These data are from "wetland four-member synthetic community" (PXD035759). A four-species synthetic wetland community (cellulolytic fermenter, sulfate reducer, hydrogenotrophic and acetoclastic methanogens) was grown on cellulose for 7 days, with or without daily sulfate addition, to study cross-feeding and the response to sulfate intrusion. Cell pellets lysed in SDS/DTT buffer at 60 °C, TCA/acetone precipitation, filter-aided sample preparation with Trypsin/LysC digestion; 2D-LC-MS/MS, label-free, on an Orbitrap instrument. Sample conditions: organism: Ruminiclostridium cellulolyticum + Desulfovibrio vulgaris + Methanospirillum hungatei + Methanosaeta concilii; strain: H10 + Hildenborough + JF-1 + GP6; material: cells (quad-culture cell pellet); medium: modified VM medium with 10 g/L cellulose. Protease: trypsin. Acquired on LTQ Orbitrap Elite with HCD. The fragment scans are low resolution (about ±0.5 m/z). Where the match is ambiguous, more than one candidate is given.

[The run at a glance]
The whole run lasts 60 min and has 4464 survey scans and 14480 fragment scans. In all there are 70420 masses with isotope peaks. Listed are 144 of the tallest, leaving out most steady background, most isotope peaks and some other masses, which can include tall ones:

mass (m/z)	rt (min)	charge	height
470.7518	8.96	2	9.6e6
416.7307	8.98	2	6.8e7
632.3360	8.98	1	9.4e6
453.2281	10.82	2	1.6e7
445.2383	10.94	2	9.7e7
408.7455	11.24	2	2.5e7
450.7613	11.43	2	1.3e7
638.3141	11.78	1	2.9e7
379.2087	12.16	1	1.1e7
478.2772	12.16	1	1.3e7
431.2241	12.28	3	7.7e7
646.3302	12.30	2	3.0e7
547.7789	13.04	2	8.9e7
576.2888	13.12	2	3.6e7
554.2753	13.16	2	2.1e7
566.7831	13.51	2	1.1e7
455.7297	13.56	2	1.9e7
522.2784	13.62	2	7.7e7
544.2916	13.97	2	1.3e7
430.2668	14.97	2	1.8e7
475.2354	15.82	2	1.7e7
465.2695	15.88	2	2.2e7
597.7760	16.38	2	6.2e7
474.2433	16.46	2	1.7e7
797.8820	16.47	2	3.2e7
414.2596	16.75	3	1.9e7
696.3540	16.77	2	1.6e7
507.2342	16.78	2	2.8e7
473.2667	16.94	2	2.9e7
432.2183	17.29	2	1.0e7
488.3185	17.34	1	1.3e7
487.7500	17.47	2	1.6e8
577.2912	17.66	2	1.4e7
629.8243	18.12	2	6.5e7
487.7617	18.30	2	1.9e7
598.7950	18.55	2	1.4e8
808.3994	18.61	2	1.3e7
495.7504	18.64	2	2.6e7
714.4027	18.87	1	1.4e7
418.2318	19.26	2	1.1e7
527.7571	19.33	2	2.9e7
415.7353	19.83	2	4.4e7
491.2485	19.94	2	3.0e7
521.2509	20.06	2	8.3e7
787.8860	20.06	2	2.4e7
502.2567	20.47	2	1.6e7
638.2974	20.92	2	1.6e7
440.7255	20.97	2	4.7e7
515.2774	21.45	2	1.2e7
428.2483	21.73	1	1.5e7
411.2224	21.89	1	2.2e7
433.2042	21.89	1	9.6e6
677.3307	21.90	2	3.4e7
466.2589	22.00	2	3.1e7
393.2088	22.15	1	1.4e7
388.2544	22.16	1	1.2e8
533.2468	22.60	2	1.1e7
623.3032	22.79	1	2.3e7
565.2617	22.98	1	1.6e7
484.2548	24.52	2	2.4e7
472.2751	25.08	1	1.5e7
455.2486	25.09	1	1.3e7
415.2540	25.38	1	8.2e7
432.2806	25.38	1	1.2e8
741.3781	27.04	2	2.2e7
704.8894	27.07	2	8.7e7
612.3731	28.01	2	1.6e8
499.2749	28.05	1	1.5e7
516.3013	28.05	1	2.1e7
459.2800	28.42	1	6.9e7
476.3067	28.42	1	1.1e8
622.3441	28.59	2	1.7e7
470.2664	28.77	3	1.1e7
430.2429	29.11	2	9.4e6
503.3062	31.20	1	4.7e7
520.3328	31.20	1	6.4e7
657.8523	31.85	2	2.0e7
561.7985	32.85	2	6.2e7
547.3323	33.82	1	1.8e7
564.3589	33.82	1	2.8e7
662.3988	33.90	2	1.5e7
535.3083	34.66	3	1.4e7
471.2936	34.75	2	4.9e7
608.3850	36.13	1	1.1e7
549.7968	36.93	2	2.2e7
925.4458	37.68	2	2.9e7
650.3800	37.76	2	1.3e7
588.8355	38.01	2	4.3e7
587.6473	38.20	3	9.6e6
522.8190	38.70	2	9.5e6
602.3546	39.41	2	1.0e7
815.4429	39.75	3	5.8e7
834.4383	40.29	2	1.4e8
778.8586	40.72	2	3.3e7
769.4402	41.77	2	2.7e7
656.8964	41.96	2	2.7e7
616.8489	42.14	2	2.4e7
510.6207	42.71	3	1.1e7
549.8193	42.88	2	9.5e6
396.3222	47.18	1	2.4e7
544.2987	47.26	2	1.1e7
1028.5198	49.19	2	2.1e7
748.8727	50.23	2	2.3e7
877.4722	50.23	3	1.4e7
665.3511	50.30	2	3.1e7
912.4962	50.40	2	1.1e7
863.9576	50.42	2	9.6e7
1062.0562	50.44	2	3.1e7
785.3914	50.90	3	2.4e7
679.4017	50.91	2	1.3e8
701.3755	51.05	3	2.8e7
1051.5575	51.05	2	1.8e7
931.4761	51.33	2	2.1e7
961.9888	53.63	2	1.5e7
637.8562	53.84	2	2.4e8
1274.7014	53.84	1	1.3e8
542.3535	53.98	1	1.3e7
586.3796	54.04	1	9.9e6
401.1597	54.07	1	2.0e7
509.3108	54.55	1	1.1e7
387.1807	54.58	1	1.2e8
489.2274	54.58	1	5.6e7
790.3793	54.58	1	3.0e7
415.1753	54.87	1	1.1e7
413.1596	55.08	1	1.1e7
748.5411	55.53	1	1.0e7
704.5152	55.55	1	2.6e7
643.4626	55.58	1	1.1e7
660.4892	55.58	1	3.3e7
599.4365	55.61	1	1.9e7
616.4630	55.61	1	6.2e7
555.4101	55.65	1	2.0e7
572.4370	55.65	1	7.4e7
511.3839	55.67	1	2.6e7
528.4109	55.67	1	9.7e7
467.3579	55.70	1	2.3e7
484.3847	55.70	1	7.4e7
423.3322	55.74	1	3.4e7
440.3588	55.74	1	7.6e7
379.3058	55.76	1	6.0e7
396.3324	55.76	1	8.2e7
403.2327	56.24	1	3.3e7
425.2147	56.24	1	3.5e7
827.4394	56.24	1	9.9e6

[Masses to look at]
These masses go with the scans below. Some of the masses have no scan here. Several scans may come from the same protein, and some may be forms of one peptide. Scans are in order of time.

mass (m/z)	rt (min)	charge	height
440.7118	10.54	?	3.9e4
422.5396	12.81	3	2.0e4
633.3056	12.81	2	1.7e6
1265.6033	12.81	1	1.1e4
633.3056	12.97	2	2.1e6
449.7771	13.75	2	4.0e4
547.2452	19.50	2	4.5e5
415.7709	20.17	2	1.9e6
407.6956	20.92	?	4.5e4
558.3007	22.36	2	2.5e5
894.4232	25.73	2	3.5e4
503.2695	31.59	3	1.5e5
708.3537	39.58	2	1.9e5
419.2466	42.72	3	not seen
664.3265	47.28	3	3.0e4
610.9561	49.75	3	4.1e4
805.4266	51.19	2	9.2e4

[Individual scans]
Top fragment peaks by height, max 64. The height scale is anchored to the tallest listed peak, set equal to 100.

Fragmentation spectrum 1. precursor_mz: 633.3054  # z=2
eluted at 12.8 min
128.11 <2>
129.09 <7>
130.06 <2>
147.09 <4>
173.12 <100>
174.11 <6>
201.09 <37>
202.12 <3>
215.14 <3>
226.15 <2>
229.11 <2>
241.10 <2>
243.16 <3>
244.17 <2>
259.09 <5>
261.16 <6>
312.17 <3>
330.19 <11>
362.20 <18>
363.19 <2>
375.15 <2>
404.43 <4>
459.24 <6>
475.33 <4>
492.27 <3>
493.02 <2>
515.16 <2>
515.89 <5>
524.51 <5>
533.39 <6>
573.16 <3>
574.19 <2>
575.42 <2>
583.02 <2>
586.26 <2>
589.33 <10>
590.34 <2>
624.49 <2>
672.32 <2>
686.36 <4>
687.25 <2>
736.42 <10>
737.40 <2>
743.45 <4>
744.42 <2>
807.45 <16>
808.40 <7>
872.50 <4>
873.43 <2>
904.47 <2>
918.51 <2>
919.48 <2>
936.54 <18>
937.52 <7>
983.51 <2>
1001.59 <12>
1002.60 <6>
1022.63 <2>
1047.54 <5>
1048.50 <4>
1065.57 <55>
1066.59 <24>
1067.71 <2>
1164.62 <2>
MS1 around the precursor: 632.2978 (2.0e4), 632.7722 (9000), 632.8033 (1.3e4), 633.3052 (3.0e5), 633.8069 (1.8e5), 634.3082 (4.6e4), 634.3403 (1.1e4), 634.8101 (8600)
Best hit: TVEEAM[+15.9949]NITNK, probability 99%
From: FeS cluster assembly scaffold protein NifU (Ccel_1931, B8I3D6)
Peak assignments: 129.09 -> y1-H2O, 147.09 -> y1, 173.12 -> a2, 201.09 -> b2, 243.16 -> y2-H2O, 261.16 -> y2, 312.17 -> b3-H2O, 330.19 -> b3, 362.20 -> y3, 363.19 -> y3+i, 404.43 -> y7^2, 459.24 -> b4, 475.33 -> y4, 533.39 -> y9^2, 583.02 -> y10^2, 589.33 -> y5, 590.34 -> y5+i, 624.49 -> precursor-H2O^2, 736.42 -> y6, 737.40 -> y6+i, 807.45 -> y7, 808.40 -> y7+i, 904.47 -> b8, 919.48 -> y8-NH3, 936.54 -> y8, 937.52 -> y8+i, 1047.54 -> y9-H2O, 1065.57 -> y9, 1066.59 -> y9+i

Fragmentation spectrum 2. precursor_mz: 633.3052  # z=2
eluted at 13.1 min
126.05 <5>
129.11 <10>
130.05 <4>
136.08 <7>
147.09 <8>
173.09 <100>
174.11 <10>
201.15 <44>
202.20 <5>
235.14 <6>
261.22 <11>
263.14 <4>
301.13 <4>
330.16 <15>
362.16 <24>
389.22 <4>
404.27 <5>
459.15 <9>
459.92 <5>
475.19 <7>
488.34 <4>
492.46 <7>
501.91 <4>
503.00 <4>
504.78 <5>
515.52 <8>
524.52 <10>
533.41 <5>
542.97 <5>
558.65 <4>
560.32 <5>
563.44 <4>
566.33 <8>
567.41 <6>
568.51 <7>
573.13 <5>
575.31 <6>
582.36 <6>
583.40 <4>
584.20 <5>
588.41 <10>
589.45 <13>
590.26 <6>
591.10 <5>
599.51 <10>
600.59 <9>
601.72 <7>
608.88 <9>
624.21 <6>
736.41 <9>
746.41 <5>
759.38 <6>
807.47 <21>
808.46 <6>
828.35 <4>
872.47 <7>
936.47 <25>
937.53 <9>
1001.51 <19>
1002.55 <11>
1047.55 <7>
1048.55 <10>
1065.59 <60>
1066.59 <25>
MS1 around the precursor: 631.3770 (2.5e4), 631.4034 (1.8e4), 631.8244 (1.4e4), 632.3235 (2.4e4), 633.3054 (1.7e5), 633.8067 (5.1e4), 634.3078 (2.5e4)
The same precursor as scan 1 and at about the same time. Recurring here: that scan's y4, y5, y6, y7, y7^2, y8, y9 and y9^2.
Best hit: TVEEAM[+15.9949]NITNK, probability 99%
From: FeS cluster assembly scaffold protein NifU (Ccel_1931, B8I3D6)
Peak assignments: 129.11 -> y1-H2O, 147.09 -> y1, 173.09 -> a2, 201.15 -> b2, 261.22 -> y2, 330.16 -> b3, 362.16 -> y3, 404.27 -> y7^2, 459.15 -> b4, 475.19 -> y4, 524.52 -> y9-H2O^2, 533.41 -> y9^2, 589.45 -> y5, 590.26 -> y5+i, 736.41 -> y6, 807.47 -> y7, 808.46 -> y7+i, 936.47 -> y8, 937.53 -> y8+i, 1047.55 -> y9-H2O, 1048.55 -> y9-NH3, 1065.59 -> y9, 1066.59 -> y9+i

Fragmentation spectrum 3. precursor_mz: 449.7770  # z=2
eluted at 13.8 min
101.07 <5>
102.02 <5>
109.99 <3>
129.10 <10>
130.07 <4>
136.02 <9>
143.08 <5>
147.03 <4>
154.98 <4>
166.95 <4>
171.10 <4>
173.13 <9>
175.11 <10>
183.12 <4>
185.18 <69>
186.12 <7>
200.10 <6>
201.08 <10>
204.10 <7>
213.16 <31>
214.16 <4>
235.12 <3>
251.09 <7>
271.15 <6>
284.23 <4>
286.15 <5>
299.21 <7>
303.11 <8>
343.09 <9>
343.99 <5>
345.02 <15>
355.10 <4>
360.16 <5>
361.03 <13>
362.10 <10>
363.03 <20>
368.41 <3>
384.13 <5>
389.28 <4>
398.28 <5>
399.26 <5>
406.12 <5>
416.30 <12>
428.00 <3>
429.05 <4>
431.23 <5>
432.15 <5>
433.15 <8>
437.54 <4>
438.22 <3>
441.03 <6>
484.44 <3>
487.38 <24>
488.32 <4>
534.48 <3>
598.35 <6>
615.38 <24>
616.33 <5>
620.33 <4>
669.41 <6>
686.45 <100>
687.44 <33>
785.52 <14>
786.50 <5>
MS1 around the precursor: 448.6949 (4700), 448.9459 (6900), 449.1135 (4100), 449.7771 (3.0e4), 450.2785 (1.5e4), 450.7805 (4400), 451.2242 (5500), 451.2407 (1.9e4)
Best hit: LVAQAIQR, probability 99%
From: Phospho-2-dehydro-3-deoxyheptonate aldolase (Ccel_2071, B8I3Y3)
Peak assignments: 175.11 -> y1, 185.18 -> a2, 213.16 -> b2, 284.23 -> b3, 286.15 -> y2-NH3, 303.11 -> y2, 398.28 -> y3-H2O, 416.30 -> y3, 487.38 -> y4, 488.32 -> y4+i, 598.35 -> y5-NH3, 615.38 -> y5, 616.33 -> y5+i, 669.41 -> y6-NH3, 686.45 -> y6, 687.44 -> y6+i, 785.52 -> y7, 786.50 -> y7+i

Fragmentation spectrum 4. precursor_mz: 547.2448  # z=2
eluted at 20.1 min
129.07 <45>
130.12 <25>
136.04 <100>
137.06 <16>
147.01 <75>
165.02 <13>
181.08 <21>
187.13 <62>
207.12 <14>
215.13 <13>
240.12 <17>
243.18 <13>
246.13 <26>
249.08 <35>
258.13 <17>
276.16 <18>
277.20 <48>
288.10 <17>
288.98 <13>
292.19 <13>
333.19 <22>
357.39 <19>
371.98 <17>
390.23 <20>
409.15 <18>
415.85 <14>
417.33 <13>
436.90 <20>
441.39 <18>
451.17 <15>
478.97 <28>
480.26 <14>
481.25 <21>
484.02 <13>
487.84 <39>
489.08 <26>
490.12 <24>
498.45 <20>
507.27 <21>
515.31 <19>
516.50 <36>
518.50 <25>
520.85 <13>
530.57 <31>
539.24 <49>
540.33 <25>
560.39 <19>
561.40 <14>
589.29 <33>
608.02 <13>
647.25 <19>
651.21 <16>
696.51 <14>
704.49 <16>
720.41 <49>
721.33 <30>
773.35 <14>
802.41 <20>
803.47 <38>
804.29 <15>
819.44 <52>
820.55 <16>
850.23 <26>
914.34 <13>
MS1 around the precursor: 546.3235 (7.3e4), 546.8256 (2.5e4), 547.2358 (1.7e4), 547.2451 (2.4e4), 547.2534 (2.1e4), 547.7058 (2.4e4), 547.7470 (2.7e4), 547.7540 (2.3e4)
Best hit: no confident match

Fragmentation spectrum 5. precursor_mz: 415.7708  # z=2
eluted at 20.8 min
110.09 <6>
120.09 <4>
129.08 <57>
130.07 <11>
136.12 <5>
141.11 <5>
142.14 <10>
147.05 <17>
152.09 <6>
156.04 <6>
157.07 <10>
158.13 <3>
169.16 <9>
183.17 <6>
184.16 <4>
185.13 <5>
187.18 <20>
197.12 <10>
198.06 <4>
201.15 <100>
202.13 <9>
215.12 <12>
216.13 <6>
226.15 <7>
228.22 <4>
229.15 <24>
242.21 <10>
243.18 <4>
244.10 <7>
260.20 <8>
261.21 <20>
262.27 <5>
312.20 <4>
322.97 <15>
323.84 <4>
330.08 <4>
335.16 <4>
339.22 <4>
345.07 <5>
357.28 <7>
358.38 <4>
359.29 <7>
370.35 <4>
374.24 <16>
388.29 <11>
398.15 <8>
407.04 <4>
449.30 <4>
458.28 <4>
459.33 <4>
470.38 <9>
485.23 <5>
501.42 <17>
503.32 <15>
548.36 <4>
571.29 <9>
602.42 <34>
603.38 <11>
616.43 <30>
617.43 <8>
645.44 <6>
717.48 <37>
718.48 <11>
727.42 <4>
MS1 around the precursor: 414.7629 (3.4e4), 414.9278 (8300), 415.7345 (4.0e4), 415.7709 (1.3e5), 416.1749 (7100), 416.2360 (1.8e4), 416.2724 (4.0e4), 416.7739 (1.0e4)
Best hit: DLTIKLK, probability 95%
From: ATP-dependent protease La (Mhun_1906, Q2FRB3, Methanospirillum hungatei)
Peak assignments: 129.08 -> y1-H2O, 147.05 -> y1, 201.15 -> a2, 229.15 -> b2, 242.21 -> y2-H2O, 260.20 -> y2, 312.20 -> b3-H2O, 330.08 -> b3, 370.35 -> y3-H2O, 388.29 -> y3, 501.42 -> y4, 571.29 -> b5, 602.42 -> y5, 603.38 -> y5+i

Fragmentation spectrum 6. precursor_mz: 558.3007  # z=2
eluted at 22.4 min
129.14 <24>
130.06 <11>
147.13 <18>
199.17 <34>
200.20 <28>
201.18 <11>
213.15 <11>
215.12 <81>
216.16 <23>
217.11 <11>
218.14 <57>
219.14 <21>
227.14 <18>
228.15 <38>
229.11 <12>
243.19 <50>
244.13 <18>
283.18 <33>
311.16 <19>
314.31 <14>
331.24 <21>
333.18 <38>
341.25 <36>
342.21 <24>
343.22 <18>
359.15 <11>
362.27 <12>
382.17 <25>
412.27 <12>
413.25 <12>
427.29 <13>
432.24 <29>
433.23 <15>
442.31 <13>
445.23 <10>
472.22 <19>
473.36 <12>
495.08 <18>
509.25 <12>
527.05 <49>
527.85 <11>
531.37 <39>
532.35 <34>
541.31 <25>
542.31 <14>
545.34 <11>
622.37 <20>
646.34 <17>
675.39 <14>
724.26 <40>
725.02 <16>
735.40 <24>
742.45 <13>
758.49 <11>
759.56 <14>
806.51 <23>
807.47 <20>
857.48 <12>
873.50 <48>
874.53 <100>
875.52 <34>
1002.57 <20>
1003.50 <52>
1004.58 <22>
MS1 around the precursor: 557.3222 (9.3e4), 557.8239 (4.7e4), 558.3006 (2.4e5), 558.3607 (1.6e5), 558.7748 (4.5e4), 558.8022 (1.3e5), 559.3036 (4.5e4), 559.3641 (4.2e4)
Best hit: IEDNIVVDAK, probability 99%
From: FeS cluster assembly scaffold protein NifU (Ccel_1931, B8I3D6)
Peak assignments: 129.14 -> y1-H2O, 147.13 -> y1, 215.12 -> a2, 218.14 -> y2, 243.19 -> b2, 333.18 -> y3, 432.24 -> y4, 472.22 -> b4, 531.37 -> y5, 758.49 -> y7, 873.50 -> y8, 1002.57 -> y9

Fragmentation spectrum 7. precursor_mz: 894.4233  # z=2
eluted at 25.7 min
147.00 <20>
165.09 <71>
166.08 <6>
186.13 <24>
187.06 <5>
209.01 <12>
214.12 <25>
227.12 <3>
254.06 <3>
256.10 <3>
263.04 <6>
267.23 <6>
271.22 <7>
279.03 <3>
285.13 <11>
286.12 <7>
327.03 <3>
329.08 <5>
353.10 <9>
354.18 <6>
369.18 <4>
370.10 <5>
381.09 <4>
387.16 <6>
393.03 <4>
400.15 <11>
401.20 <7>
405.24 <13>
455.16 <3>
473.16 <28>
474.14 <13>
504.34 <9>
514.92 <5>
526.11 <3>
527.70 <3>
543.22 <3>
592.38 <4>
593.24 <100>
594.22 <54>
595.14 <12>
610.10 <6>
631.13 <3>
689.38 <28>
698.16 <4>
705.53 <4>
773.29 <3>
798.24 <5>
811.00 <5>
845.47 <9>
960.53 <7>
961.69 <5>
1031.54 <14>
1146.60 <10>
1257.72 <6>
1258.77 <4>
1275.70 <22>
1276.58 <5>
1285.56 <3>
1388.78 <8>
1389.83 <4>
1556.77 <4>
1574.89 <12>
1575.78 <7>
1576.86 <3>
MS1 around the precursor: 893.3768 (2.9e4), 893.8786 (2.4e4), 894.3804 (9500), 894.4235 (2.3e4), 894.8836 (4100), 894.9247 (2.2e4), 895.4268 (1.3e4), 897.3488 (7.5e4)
Best hit: NVGEIEDADGVGQVGNSK, probability 99%
From: FeS cluster assembly scaffold protein NifU (Ccel_1931, B8I3D6)
Peak assignments: 147.00 -> y1, 186.13 -> a2, 214.12 -> b2, 254.06 -> b3-NH3, 271.22 -> b3, 387.16 -> y4-H2O, 400.15 -> b4, 405.24 -> y4, 504.34 -> y5, 689.38 -> y7, 845.47 -> y9, 960.53 -> y10, 961.69 -> y10+i, 1031.54 -> y11, 1146.60 -> y12, 1257.72 -> y13-H2O, 1258.77 -> y13-H2O+i, 1275.70 -> y13, 1276.58 -> y13+i, 1388.78 -> y14, 1389.83 -> y14+i, 1556.77 -> y16-H2O, 1574.89 -> y16, 1575.78 -> y16+i

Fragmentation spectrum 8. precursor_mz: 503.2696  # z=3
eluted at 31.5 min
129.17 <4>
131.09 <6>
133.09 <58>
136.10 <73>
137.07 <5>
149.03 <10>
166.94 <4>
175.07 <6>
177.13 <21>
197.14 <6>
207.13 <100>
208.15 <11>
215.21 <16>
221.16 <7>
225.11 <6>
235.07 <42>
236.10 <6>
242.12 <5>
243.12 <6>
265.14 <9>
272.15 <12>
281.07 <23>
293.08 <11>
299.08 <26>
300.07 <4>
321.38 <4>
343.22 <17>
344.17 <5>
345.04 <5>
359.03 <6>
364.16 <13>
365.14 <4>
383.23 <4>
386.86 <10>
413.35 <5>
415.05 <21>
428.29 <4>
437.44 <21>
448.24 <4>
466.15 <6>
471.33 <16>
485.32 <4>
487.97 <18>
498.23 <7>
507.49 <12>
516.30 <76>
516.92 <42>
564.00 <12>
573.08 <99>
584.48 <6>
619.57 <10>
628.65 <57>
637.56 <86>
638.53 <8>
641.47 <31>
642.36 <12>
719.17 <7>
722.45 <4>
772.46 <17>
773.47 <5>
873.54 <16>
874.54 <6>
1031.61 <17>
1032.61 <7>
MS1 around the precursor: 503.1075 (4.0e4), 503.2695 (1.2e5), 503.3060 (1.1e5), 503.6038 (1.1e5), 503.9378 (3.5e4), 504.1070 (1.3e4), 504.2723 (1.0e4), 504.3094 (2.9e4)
Best hit: no confident match

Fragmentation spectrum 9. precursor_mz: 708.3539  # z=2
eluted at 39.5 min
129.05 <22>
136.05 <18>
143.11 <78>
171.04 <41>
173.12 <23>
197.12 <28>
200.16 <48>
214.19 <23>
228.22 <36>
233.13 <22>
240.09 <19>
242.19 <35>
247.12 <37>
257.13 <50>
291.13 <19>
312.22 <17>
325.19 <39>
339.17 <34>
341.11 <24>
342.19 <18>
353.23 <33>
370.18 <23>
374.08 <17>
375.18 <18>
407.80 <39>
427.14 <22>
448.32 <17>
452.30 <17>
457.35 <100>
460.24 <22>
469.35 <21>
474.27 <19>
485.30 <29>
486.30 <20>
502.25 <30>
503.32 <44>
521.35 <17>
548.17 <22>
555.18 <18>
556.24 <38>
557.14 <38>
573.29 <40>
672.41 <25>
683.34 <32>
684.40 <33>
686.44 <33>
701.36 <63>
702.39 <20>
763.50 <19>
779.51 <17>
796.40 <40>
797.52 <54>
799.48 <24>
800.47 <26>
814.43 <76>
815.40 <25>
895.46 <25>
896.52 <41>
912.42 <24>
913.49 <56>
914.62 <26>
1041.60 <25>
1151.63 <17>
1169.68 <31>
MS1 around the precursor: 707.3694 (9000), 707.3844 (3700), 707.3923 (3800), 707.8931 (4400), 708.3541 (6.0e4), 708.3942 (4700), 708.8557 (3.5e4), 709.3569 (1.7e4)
Best hit: not identified

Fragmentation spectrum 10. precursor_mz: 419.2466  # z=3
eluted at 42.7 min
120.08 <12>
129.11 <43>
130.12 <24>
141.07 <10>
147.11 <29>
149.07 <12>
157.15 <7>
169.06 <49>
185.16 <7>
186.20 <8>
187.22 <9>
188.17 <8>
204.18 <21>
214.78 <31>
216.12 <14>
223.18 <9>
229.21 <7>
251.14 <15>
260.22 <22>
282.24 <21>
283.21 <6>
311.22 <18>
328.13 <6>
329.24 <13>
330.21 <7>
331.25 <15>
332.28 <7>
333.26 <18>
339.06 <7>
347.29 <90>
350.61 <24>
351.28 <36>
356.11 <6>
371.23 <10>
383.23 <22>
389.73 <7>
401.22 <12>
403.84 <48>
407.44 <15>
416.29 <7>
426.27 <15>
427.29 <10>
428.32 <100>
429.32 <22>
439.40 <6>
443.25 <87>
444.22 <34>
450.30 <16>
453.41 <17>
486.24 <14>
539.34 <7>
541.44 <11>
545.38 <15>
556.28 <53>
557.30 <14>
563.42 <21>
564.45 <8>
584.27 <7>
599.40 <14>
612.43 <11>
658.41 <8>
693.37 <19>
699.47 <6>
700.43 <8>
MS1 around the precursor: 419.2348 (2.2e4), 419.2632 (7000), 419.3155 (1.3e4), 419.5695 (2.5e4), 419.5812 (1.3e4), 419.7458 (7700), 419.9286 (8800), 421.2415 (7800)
Best hit: NTLDLSAIPAIK, probability 99%
From: Phospho-2-dehydro-3-deoxyheptonate aldolase (Ccel_2071, B8I3Y3)
Peak assignments: 129.11 -> y1-H2O, 147.11 -> y1, 214.78 -> y4^2, 216.12 -> b2, 260.22 -> y2, 311.22 -> b3-H2O, 329.24 -> b3, 331.25 -> y3, 416.29 -> a4, 428.32 -> y4, 429.32 -> y4+i, 539.34 -> b5-H2O, 541.44 -> y5, 612.43 -> y6, 699.47 -> y7

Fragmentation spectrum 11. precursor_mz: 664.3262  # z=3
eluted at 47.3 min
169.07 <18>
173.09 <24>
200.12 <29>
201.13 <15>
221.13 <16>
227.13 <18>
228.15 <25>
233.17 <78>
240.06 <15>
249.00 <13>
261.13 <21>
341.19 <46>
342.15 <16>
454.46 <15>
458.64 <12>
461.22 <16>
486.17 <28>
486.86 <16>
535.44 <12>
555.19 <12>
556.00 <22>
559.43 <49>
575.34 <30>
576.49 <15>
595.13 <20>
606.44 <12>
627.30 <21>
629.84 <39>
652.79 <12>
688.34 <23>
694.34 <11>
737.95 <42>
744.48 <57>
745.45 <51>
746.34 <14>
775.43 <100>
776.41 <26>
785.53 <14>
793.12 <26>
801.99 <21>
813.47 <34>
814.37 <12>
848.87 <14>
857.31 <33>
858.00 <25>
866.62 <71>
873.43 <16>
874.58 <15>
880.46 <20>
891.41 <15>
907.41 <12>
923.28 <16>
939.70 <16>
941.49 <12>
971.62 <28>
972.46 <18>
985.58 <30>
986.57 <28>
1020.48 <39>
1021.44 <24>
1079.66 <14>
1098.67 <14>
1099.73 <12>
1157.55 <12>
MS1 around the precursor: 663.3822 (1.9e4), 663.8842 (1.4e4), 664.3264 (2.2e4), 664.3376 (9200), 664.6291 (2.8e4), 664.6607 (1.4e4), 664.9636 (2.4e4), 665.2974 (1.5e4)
Best hit: LSYFHGWEPVSINGGAEK, probability 99%
From: Phage-associated protein (Ccel_2858, B8I852)
Peak assignments: 173.09 -> a2, 461.22 -> y5, 486.17 -> y10^2, 559.43 -> b9^2, 575.34 -> y6, 576.49 -> y6+i, 688.34 -> y7, 775.43 -> y8, 776.41 -> y8+i, 785.53 -> b14-H2O^2, 873.43 -> b7-H2O, 891.41 -> b7, 923.28 -> b17^2, 939.70 -> y17^2, 971.62 -> y10, 972.46 -> y10+i, 1020.48 -> b8, 1021.44 -> b8+i

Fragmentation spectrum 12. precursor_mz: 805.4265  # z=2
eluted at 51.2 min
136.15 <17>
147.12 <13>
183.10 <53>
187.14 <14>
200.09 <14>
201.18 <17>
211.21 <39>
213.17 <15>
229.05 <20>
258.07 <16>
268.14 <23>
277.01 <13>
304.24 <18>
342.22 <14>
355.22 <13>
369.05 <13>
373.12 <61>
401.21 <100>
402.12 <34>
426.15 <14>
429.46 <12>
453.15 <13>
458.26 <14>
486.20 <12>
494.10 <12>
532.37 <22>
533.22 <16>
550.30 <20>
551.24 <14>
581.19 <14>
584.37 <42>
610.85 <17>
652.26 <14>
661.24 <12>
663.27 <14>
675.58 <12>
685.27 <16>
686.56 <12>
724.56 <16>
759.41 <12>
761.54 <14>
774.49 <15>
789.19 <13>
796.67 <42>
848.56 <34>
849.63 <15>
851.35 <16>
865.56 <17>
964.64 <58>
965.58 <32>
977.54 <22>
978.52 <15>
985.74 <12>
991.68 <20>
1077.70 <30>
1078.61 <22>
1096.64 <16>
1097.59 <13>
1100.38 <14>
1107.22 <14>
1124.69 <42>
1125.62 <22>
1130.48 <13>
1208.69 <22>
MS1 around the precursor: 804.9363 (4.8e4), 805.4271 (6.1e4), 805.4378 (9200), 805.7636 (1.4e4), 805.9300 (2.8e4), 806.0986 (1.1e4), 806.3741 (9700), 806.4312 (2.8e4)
Best hit: SGIDIFEYTPLQVK, probability 99%
From: Crossover junction endodeoxyribonuclease RuvC (ruvC, B8I1A2)
Peak assignments: 136.15 -> Y immonium, 147.12 -> y1, 258.07 -> b3, 355.22 -> b4-H2O, 373.12 -> b4, 458.26 -> a5, 486.20 -> b5, 584.37 -> y5, 685.27 -> y6, 796.67 -> precursor-H2O^2, 848.56 -> y7, 849.63 -> y7+i, 977.54 -> y8, 978.52 -> y8+i, 1124.69 -> y9, 1125.62 -> y9+i

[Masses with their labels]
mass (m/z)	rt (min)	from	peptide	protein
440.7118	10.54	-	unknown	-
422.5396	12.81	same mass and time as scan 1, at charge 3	TVEEAM[+15.9949]NITNK	FeS cluster assembly scaffold protein NifU (B8I3D6)
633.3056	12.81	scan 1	TVEEAM[+15.9949]NITNK	FeS cluster assembly scaffold protein NifU (B8I3D6)
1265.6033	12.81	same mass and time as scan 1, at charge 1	TVEEAM[+15.9949]NITNK	FeS cluster assembly scaffold protein NifU (B8I3D6)
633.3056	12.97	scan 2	TVEEAM[+15.9949]NITNK	FeS cluster assembly scaffold protein NifU (B8I3D6)
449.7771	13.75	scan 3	LVAQAIQR	Phospho-2-dehydro-3-deoxyheptonate aldolase (B8I3Y3)
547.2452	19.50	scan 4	unknown	-
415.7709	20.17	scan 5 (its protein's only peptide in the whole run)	DLTIKLK	ATP-dependent protease La (Q2FRB3) (rests on one peptide)
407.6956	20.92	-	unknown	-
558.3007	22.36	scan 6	IEDNIVVDAK	FeS cluster assembly scaffold protein NifU (B8I3D6)
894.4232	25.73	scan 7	NVGEIEDADGVGQVGNSK	FeS cluster assembly scaffold protein NifU (B8I3D6)
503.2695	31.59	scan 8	unknown	-
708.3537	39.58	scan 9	unknown	-
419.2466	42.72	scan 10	NTLDLSAIPAIK	Phospho-2-dehydro-3-deoxyheptonate aldolase (B8I3Y3)
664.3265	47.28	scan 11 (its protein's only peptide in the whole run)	LSYFHGWEPVSINGGAEK	Phage-associated protein (B8I852) (rests on one peptide)
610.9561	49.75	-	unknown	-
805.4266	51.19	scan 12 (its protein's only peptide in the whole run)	SGIDIFEYTPLQVK	ruvC (rests on one peptide)

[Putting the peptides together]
- Scans 1, 2, 6 and 7: 3 peptides of FeS cluster assembly scaffold protein NifU (Ccel_1931, B8I3D6). These scans cover residues 15-32, 43-52 and 76-86 of its 153 residues.
- Scans 3 and 10: 2 peptides of Phospho-2-dehydro-3-deoxyheptonate aldolase (Ccel_2071, B8I3Y3). These scans cover residues 248-259 and 328-335 of its 337 residues.